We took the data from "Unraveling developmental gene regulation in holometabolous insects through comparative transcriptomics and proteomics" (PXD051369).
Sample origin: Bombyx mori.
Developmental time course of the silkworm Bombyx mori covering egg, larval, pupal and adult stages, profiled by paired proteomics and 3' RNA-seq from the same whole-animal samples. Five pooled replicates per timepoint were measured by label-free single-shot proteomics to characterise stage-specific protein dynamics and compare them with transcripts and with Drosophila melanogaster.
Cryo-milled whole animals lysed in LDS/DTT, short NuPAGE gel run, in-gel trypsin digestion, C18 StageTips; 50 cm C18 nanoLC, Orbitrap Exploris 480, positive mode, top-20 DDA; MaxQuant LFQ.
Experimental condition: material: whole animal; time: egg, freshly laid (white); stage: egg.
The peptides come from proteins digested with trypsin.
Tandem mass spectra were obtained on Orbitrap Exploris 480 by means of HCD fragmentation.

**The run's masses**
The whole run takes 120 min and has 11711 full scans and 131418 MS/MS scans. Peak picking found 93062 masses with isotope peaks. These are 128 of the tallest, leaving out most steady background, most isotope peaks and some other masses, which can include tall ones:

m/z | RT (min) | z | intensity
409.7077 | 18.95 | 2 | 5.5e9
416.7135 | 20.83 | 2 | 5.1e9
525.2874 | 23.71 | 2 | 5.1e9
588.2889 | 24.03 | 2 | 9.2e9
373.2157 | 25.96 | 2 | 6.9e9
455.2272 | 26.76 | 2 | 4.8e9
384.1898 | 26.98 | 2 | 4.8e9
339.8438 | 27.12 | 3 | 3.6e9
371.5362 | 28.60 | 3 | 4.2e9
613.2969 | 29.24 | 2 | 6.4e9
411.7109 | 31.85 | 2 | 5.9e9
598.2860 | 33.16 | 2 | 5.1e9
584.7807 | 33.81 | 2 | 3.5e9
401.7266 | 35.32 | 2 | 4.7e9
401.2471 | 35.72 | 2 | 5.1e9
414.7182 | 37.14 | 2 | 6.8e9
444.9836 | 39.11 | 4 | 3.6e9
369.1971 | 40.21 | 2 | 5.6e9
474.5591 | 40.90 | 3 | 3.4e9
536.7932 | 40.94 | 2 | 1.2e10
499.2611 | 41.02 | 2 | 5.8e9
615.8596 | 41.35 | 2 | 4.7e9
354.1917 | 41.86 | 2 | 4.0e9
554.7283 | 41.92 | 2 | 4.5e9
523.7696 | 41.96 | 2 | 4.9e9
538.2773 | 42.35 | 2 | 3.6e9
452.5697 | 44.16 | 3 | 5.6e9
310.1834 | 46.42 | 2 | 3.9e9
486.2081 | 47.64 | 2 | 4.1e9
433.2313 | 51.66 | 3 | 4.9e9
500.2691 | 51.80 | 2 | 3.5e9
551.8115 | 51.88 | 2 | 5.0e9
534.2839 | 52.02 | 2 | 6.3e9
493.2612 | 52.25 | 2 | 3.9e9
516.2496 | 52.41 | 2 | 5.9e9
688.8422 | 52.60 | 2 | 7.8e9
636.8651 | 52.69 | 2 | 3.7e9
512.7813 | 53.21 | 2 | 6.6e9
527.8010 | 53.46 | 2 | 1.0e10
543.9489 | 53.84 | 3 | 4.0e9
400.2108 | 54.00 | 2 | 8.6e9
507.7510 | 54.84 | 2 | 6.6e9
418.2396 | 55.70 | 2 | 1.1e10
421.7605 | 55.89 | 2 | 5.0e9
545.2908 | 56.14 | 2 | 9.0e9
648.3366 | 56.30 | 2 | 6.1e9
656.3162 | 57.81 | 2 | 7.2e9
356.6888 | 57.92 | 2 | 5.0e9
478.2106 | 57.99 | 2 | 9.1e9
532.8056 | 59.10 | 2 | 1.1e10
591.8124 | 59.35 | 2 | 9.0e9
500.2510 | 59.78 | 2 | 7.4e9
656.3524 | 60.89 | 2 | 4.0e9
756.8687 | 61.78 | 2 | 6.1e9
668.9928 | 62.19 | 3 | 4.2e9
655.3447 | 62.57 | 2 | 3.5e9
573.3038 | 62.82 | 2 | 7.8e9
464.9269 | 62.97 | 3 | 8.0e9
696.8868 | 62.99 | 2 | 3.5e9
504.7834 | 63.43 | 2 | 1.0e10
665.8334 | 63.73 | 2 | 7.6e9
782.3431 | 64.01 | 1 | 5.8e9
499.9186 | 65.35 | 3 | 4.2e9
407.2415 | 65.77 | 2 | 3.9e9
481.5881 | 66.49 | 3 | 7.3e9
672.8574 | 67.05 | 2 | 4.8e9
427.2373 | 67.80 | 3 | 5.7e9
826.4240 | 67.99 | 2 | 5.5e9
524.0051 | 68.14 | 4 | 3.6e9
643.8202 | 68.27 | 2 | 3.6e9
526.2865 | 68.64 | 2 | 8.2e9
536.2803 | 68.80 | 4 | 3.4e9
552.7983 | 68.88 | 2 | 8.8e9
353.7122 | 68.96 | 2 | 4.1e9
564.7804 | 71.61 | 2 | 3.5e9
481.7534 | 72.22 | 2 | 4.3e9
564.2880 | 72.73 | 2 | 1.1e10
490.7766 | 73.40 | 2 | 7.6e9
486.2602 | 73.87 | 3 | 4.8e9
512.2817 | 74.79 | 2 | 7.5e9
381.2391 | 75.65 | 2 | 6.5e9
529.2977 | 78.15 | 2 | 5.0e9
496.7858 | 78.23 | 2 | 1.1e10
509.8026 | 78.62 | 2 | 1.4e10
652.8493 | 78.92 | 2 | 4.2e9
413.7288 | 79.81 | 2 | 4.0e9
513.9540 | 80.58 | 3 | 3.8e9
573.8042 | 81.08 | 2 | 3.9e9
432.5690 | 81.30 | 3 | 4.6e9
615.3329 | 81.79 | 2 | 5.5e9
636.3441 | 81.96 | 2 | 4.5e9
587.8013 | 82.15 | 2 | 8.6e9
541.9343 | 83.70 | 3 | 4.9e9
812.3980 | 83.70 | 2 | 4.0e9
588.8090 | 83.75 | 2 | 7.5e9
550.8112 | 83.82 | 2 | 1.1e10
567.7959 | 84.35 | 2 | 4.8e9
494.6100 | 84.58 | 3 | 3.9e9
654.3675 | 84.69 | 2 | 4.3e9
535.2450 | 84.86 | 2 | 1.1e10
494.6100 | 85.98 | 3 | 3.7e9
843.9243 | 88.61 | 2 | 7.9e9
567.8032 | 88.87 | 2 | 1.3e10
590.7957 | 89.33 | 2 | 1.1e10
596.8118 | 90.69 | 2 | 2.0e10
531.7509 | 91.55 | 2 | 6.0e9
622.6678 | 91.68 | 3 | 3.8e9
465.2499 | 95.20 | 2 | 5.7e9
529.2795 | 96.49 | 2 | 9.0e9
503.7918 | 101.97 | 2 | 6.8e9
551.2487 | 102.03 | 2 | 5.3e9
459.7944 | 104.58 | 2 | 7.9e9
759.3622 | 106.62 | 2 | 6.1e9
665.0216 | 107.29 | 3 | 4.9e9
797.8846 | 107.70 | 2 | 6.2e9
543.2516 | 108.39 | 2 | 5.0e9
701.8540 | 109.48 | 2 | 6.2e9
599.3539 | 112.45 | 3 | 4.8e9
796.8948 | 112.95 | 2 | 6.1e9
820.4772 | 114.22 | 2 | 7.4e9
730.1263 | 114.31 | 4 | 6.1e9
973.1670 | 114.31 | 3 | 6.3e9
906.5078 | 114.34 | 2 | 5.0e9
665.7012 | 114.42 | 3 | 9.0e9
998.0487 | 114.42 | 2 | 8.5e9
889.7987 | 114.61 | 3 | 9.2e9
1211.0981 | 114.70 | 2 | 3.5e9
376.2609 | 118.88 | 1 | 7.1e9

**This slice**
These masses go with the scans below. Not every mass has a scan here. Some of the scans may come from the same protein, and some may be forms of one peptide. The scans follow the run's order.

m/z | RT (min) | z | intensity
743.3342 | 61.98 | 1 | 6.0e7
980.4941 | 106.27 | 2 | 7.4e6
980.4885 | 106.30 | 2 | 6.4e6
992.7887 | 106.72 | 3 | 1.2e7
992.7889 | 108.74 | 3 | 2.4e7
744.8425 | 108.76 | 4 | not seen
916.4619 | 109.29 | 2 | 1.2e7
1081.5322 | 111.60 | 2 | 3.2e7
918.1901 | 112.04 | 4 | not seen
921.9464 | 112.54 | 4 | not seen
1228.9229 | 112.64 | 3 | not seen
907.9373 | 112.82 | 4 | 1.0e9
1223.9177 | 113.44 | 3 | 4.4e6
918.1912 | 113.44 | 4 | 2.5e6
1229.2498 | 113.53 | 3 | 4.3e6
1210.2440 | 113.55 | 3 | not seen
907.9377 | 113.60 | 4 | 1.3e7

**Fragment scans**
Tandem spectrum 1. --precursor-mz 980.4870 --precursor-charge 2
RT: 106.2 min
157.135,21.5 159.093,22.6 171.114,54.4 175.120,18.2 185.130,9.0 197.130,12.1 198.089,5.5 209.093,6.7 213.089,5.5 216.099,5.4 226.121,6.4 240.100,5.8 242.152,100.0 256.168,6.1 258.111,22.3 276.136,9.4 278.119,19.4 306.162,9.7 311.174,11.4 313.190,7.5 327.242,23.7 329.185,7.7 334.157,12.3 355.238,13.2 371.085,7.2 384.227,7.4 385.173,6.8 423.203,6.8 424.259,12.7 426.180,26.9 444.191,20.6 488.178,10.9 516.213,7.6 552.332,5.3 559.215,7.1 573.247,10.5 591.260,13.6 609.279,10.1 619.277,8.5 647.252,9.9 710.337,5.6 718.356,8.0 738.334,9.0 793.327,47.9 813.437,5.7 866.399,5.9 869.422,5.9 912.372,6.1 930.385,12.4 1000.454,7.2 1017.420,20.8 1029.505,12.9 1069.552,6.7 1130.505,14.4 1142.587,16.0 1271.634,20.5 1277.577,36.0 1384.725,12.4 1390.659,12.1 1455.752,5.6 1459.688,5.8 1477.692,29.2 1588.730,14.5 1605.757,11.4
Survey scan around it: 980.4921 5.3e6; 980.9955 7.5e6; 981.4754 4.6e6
Proposed peptide: VAAIQSIFISHPTGEMMQ - strong
Source protein: Vitellogenin (VG, Q27309)
Annotated peaks: 242.152 b3, 171.114 b2, 793.327 y7, 1277.577 y11, 1477.692 y13, 327.242 a4, 157.135 internal-AI-CO, 1017.420 y9, 278.119 y2, 1588.730 y14-NH3, 1130.505 y10, 355.238 b4, 930.385 y8, 1390.659 y12, 1605.757 y14, 311.174 internal-IQS-H2O, 185.130 internal-AI, 329.185 internal-IQS, 516.213 internal-PTGEM, 313.190 internal-AIQ, 384.227 internal-AAIQ, 385.173 internal-PTGE, 423.203 internal-SHPT, 256.168 internal-AAI, 912.372 y8-H2O, 1459.688 y13-H2O, 198.089 internal-QS-H2O, 216.099 internal-QS

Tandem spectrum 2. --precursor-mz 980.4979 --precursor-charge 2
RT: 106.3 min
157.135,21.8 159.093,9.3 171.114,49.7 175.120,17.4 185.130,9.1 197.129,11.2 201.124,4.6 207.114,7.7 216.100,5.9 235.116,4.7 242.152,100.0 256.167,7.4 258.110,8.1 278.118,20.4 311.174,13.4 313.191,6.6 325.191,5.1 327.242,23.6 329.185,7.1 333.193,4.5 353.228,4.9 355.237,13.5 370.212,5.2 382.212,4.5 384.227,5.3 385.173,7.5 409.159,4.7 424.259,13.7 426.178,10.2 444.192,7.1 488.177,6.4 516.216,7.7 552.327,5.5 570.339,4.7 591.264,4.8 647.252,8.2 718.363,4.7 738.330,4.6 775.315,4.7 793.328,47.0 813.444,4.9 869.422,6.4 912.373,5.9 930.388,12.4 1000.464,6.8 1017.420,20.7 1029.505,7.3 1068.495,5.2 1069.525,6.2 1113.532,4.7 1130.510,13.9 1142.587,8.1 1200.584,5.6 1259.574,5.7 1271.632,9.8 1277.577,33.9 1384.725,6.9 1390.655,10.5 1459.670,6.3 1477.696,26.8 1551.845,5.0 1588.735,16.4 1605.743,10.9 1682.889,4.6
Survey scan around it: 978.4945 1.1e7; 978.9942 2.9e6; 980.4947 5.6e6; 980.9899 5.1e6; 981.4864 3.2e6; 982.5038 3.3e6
Same precursor as scan 1 and at about the same time. Shared peaks include scan 1's y7, y8, y9, y10, y11, y12, y13 and y14.
Proposed peptide: VAAIQSIFISHPTGEMMQ - very strong
Source protein: Vitellogenin (VG, Q27309)
Annotated peaks: 242.152 b3, 171.114 b2, 793.328 y7, 1277.577 y11, 1477.696 y13, 327.242 a4, 157.135 internal-AI-CO, 1017.420 y9, 278.118 y2, 1588.735 y14-NH3, 1130.510 y10, 355.237 b4, 311.174 internal-IQS-H2O, 930.388 y8, 1605.743 y14, 1390.655 y12, 185.130 internal-AI, 516.216 internal-PTGEM, 385.173 internal-PTGE, 256.167 internal-AAI, 329.185 internal-IQS, 313.191 internal-AIQ, 1459.670 y13-H2O, 912.373 y8-H2O, 216.100 internal-QS, 1259.574 y11-H2O, 384.227 internal-AAIQ, 1551.845 b15, 775.315 y7-H2O, 409.159 y3, 1682.889 b16, 201.124 internal-SI

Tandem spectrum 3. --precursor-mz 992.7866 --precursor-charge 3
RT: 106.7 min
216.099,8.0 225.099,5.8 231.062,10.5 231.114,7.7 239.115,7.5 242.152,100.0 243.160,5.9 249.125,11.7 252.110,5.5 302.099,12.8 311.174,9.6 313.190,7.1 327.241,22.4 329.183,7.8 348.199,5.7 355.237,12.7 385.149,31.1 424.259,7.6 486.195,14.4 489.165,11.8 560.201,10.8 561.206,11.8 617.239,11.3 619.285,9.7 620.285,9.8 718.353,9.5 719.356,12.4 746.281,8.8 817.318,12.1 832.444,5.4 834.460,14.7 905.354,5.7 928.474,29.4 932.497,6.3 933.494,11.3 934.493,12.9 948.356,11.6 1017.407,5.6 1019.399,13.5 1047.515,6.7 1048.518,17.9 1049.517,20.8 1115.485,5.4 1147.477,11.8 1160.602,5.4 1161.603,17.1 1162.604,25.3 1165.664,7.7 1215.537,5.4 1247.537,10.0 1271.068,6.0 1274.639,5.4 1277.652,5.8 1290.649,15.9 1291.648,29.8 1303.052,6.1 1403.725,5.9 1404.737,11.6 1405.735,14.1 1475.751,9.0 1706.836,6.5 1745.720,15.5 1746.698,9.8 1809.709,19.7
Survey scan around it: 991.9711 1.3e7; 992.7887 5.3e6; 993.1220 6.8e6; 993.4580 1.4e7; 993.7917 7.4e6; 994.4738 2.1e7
Proposed peptide: VAAIQSIFISHPTGEM[+15.9949]MQAMAEMTHND - weak; VAAIQSIFISHPTGEMM[+15.9949]QAMAEMTHND - weak
The doubt is over which residue is modified.
Source protein: Vitellogenin (VG, Q27309)
Annotated peaks, taking the likeliest candidate: 242.152 b3, 385.149 y3, 327.241 a4, 1809.709 y16, 486.195 y4, 1019.399 y9, 355.237 b4, 817.318 y7, 1147.477 y20²⁺, 948.356 y8, 617.239 y5, 231.062 y2-NH3, 1247.537 y22²⁺, 311.174 internal-IQS-H2O, 746.281 y6, 329.183 internal-IQS, 313.190 internal-AIQ, 1303.052 y23-NH3²⁺, 905.354 y16²⁺, 1017.407 y18²⁺, 1115.485 y20-CH4SO²⁺, 1215.537 y22-CH4SO²⁺

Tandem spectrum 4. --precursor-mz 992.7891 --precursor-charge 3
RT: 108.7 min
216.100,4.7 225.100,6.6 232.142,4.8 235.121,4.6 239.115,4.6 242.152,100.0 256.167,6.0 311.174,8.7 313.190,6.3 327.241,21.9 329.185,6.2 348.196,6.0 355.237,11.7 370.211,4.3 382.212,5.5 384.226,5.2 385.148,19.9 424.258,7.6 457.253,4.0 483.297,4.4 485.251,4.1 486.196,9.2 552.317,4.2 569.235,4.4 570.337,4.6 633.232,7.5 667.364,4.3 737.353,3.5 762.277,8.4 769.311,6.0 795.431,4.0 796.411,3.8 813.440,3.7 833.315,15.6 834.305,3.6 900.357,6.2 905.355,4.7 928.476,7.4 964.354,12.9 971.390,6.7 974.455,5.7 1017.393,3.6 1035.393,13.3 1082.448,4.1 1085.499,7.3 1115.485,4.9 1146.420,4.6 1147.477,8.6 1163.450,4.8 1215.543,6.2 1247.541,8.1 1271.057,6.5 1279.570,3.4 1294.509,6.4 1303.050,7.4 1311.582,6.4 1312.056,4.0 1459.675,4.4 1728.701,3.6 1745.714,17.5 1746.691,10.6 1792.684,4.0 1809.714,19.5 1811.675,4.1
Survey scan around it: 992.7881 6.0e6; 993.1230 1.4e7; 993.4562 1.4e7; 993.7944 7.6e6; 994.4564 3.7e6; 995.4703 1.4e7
Compared with scan 2, the neutral mass is about 1016.36 Da heavier. Recurring here: scan 2's b3 and b4. Moved by the same mass: scan 2's y2 to 1294.509 (y11 here), y7 to 1809.714 (y16 here).
Proposed peptide: VAAIQSIFISHPTGEMMQAMAEM[+15.9949]THND - very strong
Source protein: Vitellogenin (VG, Q27309)
Annotated peaks: 242.152 b3, 327.241 a4, 385.148 y3, 1809.714 y16, 1745.714 y16-CH4SO, 833.315 y7, 1035.393 y9, 964.354 y8, 355.237 b4, 486.196 y4, 311.174 internal-IQS-H2O, 1147.477 y20²⁺, 762.277 y6, 1247.541 y22²⁺, 633.232 y5, 1303.050 y23-NH3²⁺, 971.390 y9-CH4SO, 225.100 internal-SH, 1311.582 y23²⁺, 1294.509 y11, 313.190 internal-AIQ, 329.185 internal-IQS, 900.357 y8-CH4SO, 1215.543 y22-CH4SO²⁺, 256.167 internal-AAI, 769.311 y7-CH4SO, 348.196 internal-SIF, 384.226 internal-AAIQ, 1115.485 y20-CH4SO²⁺, 1163.450 y10, 216.100 internal-QS, 905.355 y16²⁺, 570.337 b6, 1146.420 y10-NH3, 239.115 internal-TH, 235.121 internal-HP, 483.297 b5, 569.235 y5-CH4SO, 552.317 b6-H2O, 485.251 internal-FISH, 1792.684 y16-NH3, 1017.393 y18²⁺, 1279.570 y23-CH4SO²⁺

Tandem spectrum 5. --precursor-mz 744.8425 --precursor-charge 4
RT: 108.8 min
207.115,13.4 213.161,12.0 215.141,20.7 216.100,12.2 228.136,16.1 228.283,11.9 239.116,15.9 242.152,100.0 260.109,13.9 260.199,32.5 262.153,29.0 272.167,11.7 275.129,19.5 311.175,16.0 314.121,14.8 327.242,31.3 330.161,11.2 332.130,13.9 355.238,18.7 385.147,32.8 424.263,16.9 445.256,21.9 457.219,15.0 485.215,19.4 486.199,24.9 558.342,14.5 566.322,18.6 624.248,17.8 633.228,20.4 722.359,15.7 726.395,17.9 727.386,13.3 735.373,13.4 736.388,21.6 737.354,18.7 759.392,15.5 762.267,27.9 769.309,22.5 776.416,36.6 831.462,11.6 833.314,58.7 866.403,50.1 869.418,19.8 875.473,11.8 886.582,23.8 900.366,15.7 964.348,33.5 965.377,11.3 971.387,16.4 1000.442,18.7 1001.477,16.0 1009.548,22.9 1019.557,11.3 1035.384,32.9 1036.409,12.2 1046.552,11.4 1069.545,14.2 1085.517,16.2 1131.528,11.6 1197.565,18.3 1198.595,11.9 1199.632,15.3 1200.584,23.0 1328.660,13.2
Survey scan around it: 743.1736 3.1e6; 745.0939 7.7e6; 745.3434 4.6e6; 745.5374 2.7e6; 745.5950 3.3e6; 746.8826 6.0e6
Same neutral mass as scan 4, in a different charge state and at about the same time. Recurring here: scan 4's b4, y3, y4, y5, y6, y7, y8 and y9.
Proposed peptide: VAAIQSIFISHPTGEMMQAMAEM[+15.9949]THND - strong
Source protein: Vitellogenin (VG, Q27309)
Annotated peaks: 242.152 b3, 833.314 y7, 776.416 b15²⁺, 964.348 y8, 1035.384 y9, 385.147 y3, 327.242 a4, 762.267 y6, 486.199 y4, 769.309 y7-CH4SO, 633.228 y5, 355.238 b4, 971.387 y9-CH4SO, 332.130 internal-MAE, 965.377 y17-NH3²⁺

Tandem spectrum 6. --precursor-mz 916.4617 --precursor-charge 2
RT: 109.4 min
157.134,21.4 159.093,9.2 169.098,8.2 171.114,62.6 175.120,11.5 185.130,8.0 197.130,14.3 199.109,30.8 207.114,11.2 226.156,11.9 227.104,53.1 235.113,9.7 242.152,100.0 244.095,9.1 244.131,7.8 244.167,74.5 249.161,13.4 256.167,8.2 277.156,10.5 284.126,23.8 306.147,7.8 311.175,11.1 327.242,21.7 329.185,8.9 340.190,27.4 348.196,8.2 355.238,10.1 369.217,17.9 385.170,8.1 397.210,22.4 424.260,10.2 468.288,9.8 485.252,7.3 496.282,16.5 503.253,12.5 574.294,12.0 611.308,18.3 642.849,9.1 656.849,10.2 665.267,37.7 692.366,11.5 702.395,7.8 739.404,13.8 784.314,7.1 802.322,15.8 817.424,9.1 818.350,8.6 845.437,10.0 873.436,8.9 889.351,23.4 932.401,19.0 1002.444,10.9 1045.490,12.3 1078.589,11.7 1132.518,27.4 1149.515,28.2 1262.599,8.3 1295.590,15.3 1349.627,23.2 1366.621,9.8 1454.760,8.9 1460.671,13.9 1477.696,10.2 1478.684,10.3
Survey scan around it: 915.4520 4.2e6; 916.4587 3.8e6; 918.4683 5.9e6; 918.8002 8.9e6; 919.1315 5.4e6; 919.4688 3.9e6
Relative to scan 1, this peptide measures about 128.05 Da lighter. The peaks in common include scan 1's b2, b3 and b4. Moved by the same mass: scan 1's y7 to 665.267 (y6 here), y8 to 802.322 (y7 here), y10 to 1002.444 (y9 here), y11 to 1149.515 (y10 here), y12 to 1262.599 (y11 here).
Proposed peptide: VAAIQSIFISHPTGEMM - very strong
Source protein: Vitellogenin (VG, Q27309)
Annotated peaks: 242.152 b3, 171.114 b2, 665.267 y6, 1149.515 y10, 1349.627 y12, 327.242 a4, 802.322 y7, 1460.671 y13-NH3, 311.175 internal-IQS-H2O, 1002.444 y9, 1477.696 y13, 355.238 b4, 329.185 internal-IQS, 1262.599 y11, 256.167 internal-AAI, 348.196 internal-SIF, 485.252 internal-FISH, 784.314 y7-H2O

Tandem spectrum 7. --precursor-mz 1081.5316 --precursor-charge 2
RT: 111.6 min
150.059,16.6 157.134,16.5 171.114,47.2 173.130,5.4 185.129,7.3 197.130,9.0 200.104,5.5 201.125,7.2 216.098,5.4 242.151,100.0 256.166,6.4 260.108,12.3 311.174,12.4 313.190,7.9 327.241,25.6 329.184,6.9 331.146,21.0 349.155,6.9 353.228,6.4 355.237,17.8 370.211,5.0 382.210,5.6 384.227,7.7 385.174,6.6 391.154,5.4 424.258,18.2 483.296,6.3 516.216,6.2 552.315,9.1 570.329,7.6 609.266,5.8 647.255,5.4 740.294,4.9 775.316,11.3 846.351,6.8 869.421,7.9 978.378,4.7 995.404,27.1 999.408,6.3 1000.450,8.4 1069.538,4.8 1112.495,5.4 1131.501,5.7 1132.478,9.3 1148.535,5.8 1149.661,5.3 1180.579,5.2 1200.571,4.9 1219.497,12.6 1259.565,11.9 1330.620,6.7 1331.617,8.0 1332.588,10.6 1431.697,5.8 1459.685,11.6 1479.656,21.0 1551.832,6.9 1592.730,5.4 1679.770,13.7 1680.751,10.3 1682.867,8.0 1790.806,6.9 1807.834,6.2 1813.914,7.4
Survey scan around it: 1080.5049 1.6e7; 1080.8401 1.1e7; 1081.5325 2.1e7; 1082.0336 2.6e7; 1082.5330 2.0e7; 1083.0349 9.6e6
Relative to scan 2, the neutral mass is about 202.07 Da heavier. The peaks in common include scan 2's b2, b3, b4, b15 and b16. Shifted by that mass: scan 2's y7 to 995.404 (y9 here), y8 to 1132.478 (y10 here), y9 to 1219.497 (y11 here), y10 to 1332.588 (y12 here), y11 to 1479.656 (y13 here).
Proposed peptide: VAAIQSIFISHPTGEMMQAM - very strong
Source protein: Vitellogenin (VG, Q27309)
Annotated peaks: 242.151 b3, 171.114 b2, 995.404 y9, 327.241 a4, 1479.656 y13, 331.146 y3-H2O, 355.237 b4, 150.059 y1, 157.134 internal-AI-CO, 1679.770 y15, 1219.497 y11, 311.174 internal-IQS-H2O, 260.108 internal-MQ, 1332.588 y12, 1132.478 y10, 552.315 b6-H2O, 1682.867 b16, 313.190 internal-AIQ, 384.227 internal-AAIQ, 570.329 b6, 1813.914 b17, 185.129 internal-AI, 201.125 internal-SI, 1790.806 y16-NH3, 329.184 internal-IQS, 1551.832 b15, 349.155 y3, 385.174 internal-PTGE, 256.166 internal-AAI, 483.296 b5, 1807.834 y16, 516.216 internal-PTGEM, 200.104 internal-QA, 173.130 internal-SI-CO, 216.098 internal-QS, 1592.730 y14, 647.255 internal-PTGEMM, 1149.661 b11-H2O, 978.378 y9-NH3

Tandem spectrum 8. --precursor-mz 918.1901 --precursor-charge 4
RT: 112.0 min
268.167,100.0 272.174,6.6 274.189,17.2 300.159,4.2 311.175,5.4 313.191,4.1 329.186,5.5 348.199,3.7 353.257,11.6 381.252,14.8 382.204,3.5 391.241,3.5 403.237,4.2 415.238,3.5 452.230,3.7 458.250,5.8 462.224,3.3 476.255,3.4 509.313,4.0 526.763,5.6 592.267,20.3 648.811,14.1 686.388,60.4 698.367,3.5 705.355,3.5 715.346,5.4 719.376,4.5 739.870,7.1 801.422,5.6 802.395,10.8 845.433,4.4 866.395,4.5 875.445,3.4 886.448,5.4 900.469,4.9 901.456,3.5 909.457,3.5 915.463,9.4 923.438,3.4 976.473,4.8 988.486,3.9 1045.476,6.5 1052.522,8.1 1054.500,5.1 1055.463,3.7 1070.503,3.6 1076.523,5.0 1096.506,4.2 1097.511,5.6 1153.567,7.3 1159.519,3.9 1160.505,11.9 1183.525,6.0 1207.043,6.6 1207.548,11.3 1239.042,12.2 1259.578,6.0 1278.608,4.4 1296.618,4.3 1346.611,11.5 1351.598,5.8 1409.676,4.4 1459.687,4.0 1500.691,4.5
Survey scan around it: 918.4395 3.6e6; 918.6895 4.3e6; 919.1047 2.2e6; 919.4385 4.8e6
Proposed peptide: [+26.0157]-VAAIQSIFISHPTGEMMQAMAEM[+15.9949]THNDPSVEVR - very weak
Source protein: Vitellogenin (VG, Q27309), if the peptide is right
Annotated peaks: 268.167 b3, 686.388 y6, 274.189 y2, 381.252 b4, 1239.042 y22²⁺, 353.257 a4, 1207.548 y22-CH4SO²⁺+i, 915.463 y8, 1052.522 y9, 1153.567 y10, 1207.043 y22-CH4SO²⁺, 526.763 y9²⁺, 801.422 y7, 329.186 internal-IQS, 311.175 internal-IQS-H2O, 1076.523 b20-H2O²⁺, 1500.691 y13, 403.237 y3, 313.191 internal-AIQ, 509.313 b5, 476.255 internal-QSIF

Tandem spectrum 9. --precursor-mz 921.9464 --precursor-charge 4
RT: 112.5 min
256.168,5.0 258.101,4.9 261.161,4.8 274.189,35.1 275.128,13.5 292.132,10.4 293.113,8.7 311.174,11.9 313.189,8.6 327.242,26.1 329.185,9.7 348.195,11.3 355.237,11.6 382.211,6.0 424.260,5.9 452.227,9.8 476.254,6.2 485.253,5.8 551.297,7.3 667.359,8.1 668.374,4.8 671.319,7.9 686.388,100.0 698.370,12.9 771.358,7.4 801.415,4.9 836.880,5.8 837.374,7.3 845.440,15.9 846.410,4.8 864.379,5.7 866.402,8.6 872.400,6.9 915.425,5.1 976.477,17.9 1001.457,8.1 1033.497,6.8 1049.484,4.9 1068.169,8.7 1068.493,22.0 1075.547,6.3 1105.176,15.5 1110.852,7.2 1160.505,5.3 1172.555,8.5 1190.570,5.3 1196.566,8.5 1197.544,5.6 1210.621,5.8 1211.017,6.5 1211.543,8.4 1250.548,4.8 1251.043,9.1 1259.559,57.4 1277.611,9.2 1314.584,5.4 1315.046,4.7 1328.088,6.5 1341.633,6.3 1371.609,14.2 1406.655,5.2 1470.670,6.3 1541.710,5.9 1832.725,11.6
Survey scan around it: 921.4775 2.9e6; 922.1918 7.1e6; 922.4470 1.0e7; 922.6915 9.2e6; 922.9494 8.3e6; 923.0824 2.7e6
Against scan 4, this peptide measures about 708.41 Da heavier. The peaks in common include that scan's b4. Moved by the same mass, divided by the ion's charge: scan 4's y5 to 1341.633 (y11 here), y6 to 1470.670 (y12 here), y7 to 1541.710 (y13 here), y16²⁺ to 1259.559 (y22²⁺ here), y18²⁺ to 1371.609 (y24²⁺ here).
Proposed peptide: VAAIQSIFISHPTGEMMQAMAEMTH[+57.0215]NDPSVEVR - weak; VAAIQSIFISHPTGEMMQAMAEM[+57.0215]THNDPSVEVR - very weak
The doubt is over which residue is modified.
Source protein: Vitellogenin (VG, Q27309), if the peptide is right
Annotated peaks, taking the likeliest candidate: 686.388 y6, 1259.559 y22²⁺, 274.189 y2, 327.242 a4, 1371.609 y24²⁺, 311.174 internal-IQS-H2O, 355.237 b4, 348.195 internal-SIF, 329.185 internal-IQS, 1251.043 y22-NH3²⁺, 1068.169 y28³⁺, 313.189 internal-AIQ, 1172.555 b22²⁺, 1001.457 y26³⁺, 671.319 y11²⁺, 771.358 y13²⁺, 837.374 y14²⁺+i, 1110.852 y29³⁺, 872.400 y15²⁺, 1211.017 y21²⁺, 1328.088 y23²⁺, 1470.670 y12, 1341.633 y11, 476.254 internal-QSIF, 1541.710 y13, 836.880 y14²⁺, 485.253 internal-FISH, 1160.505 y20²⁺, 256.168 internal-AAI, 801.415 y7, 1250.548 y22-H2O²⁺, 261.161 internal-IF, 668.374 y6-H2O

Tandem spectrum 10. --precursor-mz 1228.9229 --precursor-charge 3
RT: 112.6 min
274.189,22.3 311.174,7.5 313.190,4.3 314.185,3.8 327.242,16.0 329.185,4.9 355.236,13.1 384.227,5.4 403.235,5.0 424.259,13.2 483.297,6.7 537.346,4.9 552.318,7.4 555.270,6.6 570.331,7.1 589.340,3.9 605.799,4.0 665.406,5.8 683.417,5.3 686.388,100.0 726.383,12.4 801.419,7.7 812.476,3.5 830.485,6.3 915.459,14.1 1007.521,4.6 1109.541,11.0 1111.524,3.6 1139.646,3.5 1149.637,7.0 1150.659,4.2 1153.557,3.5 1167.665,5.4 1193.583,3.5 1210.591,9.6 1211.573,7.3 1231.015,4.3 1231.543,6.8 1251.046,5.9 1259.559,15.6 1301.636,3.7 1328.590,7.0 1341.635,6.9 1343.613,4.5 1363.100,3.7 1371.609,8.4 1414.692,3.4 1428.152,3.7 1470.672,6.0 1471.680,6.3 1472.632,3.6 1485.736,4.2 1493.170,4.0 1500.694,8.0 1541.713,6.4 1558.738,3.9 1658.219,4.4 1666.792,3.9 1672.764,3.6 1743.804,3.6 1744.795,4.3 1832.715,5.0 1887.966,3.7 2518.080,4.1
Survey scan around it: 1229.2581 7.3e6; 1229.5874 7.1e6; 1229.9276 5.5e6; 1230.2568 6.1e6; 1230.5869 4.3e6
Relative to scan 7, this peptide measures about 1522.70 Da heavier. Recurring here: that scan's b4, b5 and b6. Shifted by that mass: scan 7's y1 to 1672.764 (y14 here), y9 to 2518.080 (y22 here).
Proposed peptide: VAAIQSIFISHPTGEMMQAMAEMTH[+57.0215]NDPSVEVR - strong
Source protein: Vitellogenin (VG, Q27309)
Annotated peaks: 686.388 y6, 274.189 y2, 327.242 a4, 1259.559 y22²⁺, 915.459 y8, 355.236 b4, 1109.541 y9, 1210.591 y10, 1371.609 y24²⁺, 801.419 y7, 311.174 internal-IQS-H2O, 552.318 b6-H2O, 570.331 b6, 1149.637 b11-H2O, 1341.635 y11, 483.297 b5, 555.270 y9²⁺, 1541.713 y13, 830.485 b8, 1471.680 y12+i, 1470.672 y12, 1251.046 y22-NH3²⁺, 665.406 b7-H2O, 384.227 internal-AAIQ, 1167.665 b11, 683.417 b7, 403.235 y3, 329.185 internal-IQS, 313.190 internal-AIQ, 1744.795 y15+i, 2518.080 y22, 605.799 y10²⁺, 1493.170 y26-NH3²⁺, 589.340 y5, 1428.152 y25²⁺, 1363.100 y24-NH3²⁺, 1672.764 y14, 1743.804 y15, 1193.583 y10-NH3, 812.476 b8-H2O

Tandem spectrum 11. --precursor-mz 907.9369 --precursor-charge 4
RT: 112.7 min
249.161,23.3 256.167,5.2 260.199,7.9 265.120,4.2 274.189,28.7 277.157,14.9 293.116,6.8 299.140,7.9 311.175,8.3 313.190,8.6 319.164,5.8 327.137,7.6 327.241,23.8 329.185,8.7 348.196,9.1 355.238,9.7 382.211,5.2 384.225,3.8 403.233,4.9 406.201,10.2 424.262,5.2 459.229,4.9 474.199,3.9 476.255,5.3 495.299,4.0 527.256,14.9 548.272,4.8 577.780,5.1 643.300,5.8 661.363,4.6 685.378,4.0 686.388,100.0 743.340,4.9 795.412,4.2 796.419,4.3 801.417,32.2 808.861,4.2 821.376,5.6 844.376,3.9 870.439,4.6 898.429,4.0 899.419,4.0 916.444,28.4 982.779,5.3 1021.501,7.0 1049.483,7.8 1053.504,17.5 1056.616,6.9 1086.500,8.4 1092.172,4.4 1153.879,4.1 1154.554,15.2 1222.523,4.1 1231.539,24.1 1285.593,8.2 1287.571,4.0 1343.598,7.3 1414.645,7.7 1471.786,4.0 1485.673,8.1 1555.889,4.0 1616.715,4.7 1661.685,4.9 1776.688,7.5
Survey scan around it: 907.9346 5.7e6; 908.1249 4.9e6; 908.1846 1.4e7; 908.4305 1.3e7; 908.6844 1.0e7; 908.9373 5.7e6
Against scan 10, this peptide measures about 56.03 Da lighter. The peaks in common include scan 10's b4, y2, y3, y6 and y7. Moved by the same mass, divided by the ion's charge: that scan's y9 to 1053.504, y9²⁺ to 527.256, y10 to 1154.554, y10²⁺ to 577.780, y11 to 1285.593.
Proposed peptide: VAAIQSIFISHPTGEMMQAMAEMTHN[+0.9840]DPSVEVR - very strong
Source protein: Vitellogenin (VG, Q27309)
Annotated peaks: 686.388 y6, 801.417 y7, 274.189 y2, 916.444 y8, 1231.539 y22²⁺, 327.241 a4, 1053.504 y9, 1154.554 y10, 527.256 y9²⁺, 355.238 b4, 348.196 internal-SIF, 329.185 internal-IQS, 313.190 internal-AIQ, 311.175 internal-IQS-H2O, 1285.593 y11, 1485.673 y13, 1049.483 y28³⁺, 1414.645 y12, 643.300 y11²⁺, 476.255 internal-QSIF, 982.779 y26³⁺, 256.167 internal-AAI, 577.780 y10²⁺, 403.233 y3, 743.340 y13²⁺, 1616.715 y14, 1092.172 y29³⁺, 808.861 y14²⁺, 1222.523 y22-H2O²⁺, 899.419 y8-NH3, 898.429 y8-H2O, 844.376 y15²⁺, 384.225 internal-AAIQ

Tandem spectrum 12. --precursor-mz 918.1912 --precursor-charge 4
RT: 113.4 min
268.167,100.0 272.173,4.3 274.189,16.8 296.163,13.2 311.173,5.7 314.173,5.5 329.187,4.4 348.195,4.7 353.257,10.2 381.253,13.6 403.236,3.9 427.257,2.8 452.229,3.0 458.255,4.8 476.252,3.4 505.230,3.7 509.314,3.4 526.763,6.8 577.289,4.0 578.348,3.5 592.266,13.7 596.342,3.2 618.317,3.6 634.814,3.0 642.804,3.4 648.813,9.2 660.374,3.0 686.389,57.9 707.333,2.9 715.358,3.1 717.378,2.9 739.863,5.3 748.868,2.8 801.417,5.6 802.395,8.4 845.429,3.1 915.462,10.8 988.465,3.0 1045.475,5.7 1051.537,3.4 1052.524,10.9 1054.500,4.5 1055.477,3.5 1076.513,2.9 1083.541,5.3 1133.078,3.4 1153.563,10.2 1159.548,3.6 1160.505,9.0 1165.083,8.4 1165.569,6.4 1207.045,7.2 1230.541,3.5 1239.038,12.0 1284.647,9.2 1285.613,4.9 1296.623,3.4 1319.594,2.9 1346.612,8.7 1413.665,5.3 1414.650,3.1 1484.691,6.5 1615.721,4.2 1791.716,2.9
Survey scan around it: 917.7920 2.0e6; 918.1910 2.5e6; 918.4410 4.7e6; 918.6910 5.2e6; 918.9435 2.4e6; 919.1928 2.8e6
Proposed peptide: [+26.0157]-VAAIQSIFISHPTGEMM[+15.9949]QAMAEMTHNDPSVEVR - weak; [+26.0157]-VAAIQSIFISHPTGEM[+15.9949]MQAMAEMTHNDPSVEVR - very weak; [+26.0157]-VAAIQSIFISHPTGEMMQAM[+15.9949]AEMTHNDPSVEVR - very weak
The doubt is over which residue is modified.
Source protein: Vitellogenin (VG, Q27309)
Annotated peaks, taking the likeliest candidate: 268.167 b3, 686.389 y6, 274.189 y2, 381.253 b4, 1239.038 y22²⁺, 1052.524 y9, 915.462 y8, 353.257 a4, 1153.563 y10, 1207.045 y22-CH4SO²⁺, 526.763 y9²⁺, 1484.691 y13, 311.173 internal-IQS-H2O, 801.417 y7, 1413.665 y12, 348.195 internal-SIF, 1054.500 y28³⁺, 329.187 internal-IQS, 1615.721 y14, 577.289 y10²⁺, 403.236 y3, 1230.541 y22-NH3²⁺, 642.804 y11²⁺, 476.252 internal-QSIF, 509.314 b5, 596.342 b6, 707.333 y12²⁺

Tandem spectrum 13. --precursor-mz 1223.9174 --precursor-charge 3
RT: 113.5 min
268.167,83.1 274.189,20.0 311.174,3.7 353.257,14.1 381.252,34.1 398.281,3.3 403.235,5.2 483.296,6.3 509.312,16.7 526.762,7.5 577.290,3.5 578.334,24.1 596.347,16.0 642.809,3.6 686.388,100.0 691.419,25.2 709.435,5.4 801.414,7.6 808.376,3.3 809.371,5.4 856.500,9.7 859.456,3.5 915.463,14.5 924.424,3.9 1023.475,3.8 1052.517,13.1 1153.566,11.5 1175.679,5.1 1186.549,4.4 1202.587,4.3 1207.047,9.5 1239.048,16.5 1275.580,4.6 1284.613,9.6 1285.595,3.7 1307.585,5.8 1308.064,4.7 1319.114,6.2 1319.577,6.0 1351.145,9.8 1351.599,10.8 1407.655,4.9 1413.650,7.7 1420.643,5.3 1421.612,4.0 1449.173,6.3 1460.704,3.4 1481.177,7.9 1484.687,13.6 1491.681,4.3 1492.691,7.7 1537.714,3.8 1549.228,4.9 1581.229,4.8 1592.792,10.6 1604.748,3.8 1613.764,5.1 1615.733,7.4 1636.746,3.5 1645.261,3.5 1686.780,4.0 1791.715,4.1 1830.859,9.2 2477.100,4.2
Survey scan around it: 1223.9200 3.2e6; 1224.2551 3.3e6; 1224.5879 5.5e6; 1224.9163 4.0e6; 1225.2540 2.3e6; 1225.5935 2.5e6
Proposed peptide: [+26.0157]-VAAIQSIFISHPTGEM[+15.9949]MQAMAEMTHNDPSVEVR - weak; [+26.0157]-VAAIQSIFISHPTGEMM[+15.9949]QAMAEMTHNDPSVEVR - weak
The doubt is over which residue is modified.
Source protein: Vitellogenin (VG, Q27309)
Annotated peaks, taking the likeliest candidate: 686.388 y6, 268.167 b3, 381.252 b4, 691.419 b7-H2O, 578.334 b6-H2O, 274.189 y2, 509.312 b5, 1239.048 y22²⁺, 596.347 b6, 915.463 y8, 353.257 a4, 1484.687 y13, 1052.517 y9, 1153.566 y10, 856.500 b8, 1284.613 y11, 1207.047 y22-CH4SO²⁺, 1481.177 y26²⁺, 1492.691 b27²⁺, 1413.650 y12, 801.414 y7, 526.762 y9²⁺, 1615.733 y14, 1449.173 y26-CH4SO²⁺, 1307.585 y23²⁺, 709.435 b7, 403.235 y3, 1175.679 b11-H2O, 1549.228 y28-CH4SO²⁺, 1407.655 y25²⁺, 1581.229 y28²⁺, 1275.580 y23-CH4SO²⁺, 1202.587 precursor-CH4SO³⁺, 2477.100 y22, 1686.780 y15, 1537.714 y27²⁺, 642.809 y11²⁺, 1636.746 y29-NH3²⁺, 577.290 y10²⁺, 1645.261 y29²⁺, 808.376 y14²⁺

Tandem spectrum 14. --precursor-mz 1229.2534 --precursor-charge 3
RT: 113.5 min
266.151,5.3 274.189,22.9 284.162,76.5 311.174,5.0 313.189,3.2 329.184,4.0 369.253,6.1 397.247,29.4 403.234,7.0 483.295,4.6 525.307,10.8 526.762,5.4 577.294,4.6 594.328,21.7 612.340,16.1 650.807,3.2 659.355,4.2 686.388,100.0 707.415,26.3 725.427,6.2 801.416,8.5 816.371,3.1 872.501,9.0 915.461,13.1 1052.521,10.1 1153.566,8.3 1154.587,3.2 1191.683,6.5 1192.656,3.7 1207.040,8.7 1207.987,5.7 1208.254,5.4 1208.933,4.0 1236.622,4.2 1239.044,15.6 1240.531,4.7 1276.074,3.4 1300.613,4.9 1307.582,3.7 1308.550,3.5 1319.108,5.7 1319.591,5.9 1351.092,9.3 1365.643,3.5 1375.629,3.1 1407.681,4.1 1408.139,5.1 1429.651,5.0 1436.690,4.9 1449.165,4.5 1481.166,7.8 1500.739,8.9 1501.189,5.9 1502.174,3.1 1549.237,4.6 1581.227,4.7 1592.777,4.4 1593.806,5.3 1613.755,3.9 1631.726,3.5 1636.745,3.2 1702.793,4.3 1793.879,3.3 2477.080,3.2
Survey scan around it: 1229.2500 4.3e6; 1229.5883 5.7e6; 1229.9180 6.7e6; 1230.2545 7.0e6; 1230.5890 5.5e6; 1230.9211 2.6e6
Relative to scan 10, the neutral mass is about 0.99 Da heavier. Recurring here: that scan's y2, y3, y6, y7 and y8.
Proposed peptide: [+42.0106]-VAAIQSIFISHPTGEMMQAMAEM[+15.9949]THNDPSVEVR - strong
Source protein: Vitellogenin (VG, Q27309)
Annotated peaks: 686.388 y6, 284.162 b3, 397.247 b4, 707.415 b7-H2O, 274.189 y2, 594.328 b6-H2O, 612.340 b6, 1239.044 y22²⁺, 915.461 y8, 525.307 b5, 1052.521 y9, 1351.092 y24²⁺, 872.501 b8, 1207.040 y22-CH4SO²⁺, 801.416 y7, 1153.566 y10, 1481.166 y26²⁺, 403.234 y3, 725.427 b7, 369.253 a4, 526.762 y9²⁺, 266.151 b3-H2O, 1429.651 y12, 311.174 internal-IQS-H2O, 1436.690 y13-CH4SO, 1300.613 y11, 1581.227 y28²⁺, 577.294 y10²⁺, 1449.165 y26-CH4SO²⁺, 329.184 internal-IQS, 1192.656 b11-NH3, 1307.582 y23²⁺, 1631.726 y14, 1365.643 y12-CH4SO, 2477.080 y22, 1636.745 y29-NH3²⁺, 313.189 internal-AIQ, 650.807 y11²⁺, 816.371 y14²⁺

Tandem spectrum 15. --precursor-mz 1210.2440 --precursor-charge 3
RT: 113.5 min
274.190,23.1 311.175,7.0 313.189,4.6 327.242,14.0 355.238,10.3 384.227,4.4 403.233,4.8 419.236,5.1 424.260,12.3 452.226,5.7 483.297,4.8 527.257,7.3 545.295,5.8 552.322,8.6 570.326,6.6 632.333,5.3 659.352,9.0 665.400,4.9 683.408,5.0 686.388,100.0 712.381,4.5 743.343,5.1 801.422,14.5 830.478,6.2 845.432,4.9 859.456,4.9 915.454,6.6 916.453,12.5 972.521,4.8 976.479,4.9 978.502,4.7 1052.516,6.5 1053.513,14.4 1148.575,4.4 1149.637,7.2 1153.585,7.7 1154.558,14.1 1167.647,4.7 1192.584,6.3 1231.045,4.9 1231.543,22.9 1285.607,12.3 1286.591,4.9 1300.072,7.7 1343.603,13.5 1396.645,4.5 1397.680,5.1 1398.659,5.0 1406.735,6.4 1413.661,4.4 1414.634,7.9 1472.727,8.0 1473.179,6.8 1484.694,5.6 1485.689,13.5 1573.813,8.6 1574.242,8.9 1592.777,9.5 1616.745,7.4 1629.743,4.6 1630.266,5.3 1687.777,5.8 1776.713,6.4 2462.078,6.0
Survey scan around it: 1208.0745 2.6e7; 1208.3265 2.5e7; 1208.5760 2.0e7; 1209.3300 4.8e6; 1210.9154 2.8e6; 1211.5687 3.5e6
The same neutral mass as scan 11, in a different charge state. The peaks in common include scan 11's y9²⁺, y10, y11, y12, y13, y13²⁺, y14 and y22²⁺.
Proposed peptide: VAAIQSIFISHPTGEMMQAMAEMTHN[+0.9840]DPSVEVR - very strong
Source protein: Vitellogenin (VG, Q27309)
Annotated peaks: 686.388 y6, 274.190 y2, 1231.543 y22²⁺, 801.422 y7, 1053.513 y9, 1154.558 y10, 327.242 a4, 1485.689 y13, 1343.603 y24²⁺, 916.453 y8, 1285.607 y11, 355.238 b4, 552.322 b6-H2O, 1414.634 y12, 1300.072 y23²⁺, 1616.745 y14, 527.257 y9²⁺, 1149.637 b11-H2O, 570.326 b6, 830.478 b8, 2462.078 y22, 1687.777 y15, 743.343 y13²⁺, 683.408 b7, 665.400 b7-H2O, 403.233 y3, 483.297 b5, 1167.647 b11, 313.189 internal-AIQ, 1396.645 y12-H2O, 384.227 internal-AAIQ

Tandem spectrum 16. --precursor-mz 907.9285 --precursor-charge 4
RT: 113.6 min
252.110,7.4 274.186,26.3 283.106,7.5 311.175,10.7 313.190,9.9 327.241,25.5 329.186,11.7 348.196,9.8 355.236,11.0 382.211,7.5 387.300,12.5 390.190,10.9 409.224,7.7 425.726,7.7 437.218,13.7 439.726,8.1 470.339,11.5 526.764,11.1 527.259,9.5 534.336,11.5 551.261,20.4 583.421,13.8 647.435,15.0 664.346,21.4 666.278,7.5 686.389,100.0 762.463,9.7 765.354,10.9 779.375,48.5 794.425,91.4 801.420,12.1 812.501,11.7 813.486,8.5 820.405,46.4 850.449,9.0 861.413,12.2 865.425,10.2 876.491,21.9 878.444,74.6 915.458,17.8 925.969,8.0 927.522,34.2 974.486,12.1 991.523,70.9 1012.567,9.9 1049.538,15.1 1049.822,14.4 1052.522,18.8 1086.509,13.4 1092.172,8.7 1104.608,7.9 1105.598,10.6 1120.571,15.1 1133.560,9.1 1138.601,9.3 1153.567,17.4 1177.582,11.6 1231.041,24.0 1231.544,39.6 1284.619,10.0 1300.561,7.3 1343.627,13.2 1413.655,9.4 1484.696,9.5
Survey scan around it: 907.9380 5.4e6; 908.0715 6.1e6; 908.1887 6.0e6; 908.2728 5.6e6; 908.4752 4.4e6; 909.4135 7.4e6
Proposed peptide: VAAIQ[+0.9840]SIFISHPTGEMMQAMAEMTHNDPSVEVR - very weak; VAAIQSIFISHPTGEMMQ[+0.9840]AMAEMTHNDPSVEVR - very weak; VAAIQSIFISHPTGEMMQAMAEMTHNDPSVEVR with an M+1 precursor - very weak
Source protein: Vitellogenin (VG, Q27309), if the peptide is right
Annotated peaks, taking the likeliest candidate: 686.389 y6, 1231.544 y22²⁺+i, 927.522 b9-NH3, 274.186 y2, 327.241 a4, 1231.041 y22²⁺, 1052.522 y9, 915.458 y8, 1153.567 y10, 801.420 y7, 526.764 y9²⁺, 355.236 b4, 1284.619 y11, 348.196 internal-SIF, 1484.696 y13, 1413.655 y12, 1092.172 y29³⁺

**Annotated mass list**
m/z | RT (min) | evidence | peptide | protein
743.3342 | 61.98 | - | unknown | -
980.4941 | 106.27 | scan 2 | VAAIQSIFISHPTGEMMQ | VG
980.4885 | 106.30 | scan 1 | VAAIQSIFISHPTGEMMQ | VG
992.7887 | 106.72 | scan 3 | VAAIQSIFISHPTGEM[+15.9949]MQAMAEMTHND (site uncertain) | VG
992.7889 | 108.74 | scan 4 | VAAIQSIFISHPTGEMMQAMAEM[+15.9949]THND | VG
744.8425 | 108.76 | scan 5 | VAAIQSIFISHPTGEMMQAMAEM[+15.9949]THND | VG
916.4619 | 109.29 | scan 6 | VAAIQSIFISHPTGEMM | VG
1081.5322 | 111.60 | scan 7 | VAAIQSIFISHPTGEMMQAM | VG
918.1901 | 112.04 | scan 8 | [+26.0157]-VAAIQSIFISHPTGEMMQAMAEM[+15.9949]THNDPSVEVR (only a guess) | VG, if the peptide is right
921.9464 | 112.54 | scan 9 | VAAIQSIFISHPTGEMMQAMAEMTH[+57.0215]NDPSVEVR (uncertain) | VG, if the peptide is right
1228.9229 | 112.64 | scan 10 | VAAIQSIFISHPTGEMMQAMAEMTH[+57.0215]NDPSVEVR | VG
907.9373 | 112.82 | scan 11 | VAAIQSIFISHPTGEMMQAMAEMTHN[+0.9840]DPSVEVR | VG
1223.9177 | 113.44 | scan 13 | [+26.0157]-VAAIQSIFISHPTGEM[+15.9949]MQAMAEMTHNDPSVEVR (site uncertain) | VG
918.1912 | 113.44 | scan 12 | [+26.0157]-VAAIQSIFISHPTGEMM[+15.9949]QAMAEMTHNDPSVEVR (site uncertain) | VG
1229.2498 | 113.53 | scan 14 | [+42.0106]-VAAIQSIFISHPTGEMMQAMAEM[+15.9949]THNDPSVEVR | VG
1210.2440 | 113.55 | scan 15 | VAAIQSIFISHPTGEMMQAMAEMTHN[+0.9840]DPSVEVR | VG
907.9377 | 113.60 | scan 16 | VAAIQ[+0.9840]SIFISHPTGEMMQAMAEMTHNDPSVEVR (only a guess) | VG, if the peptide is right

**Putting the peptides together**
- Scans 1, 2, 3, 4, 5, 6, 7, 10, 11, 12, 13, 14 and 15: 5 peptides of Vitellogenin (VG, Q27309). These scans cover residues 705-737 of its 1782 residues. Scans 8, 9 and 16 may belong here too.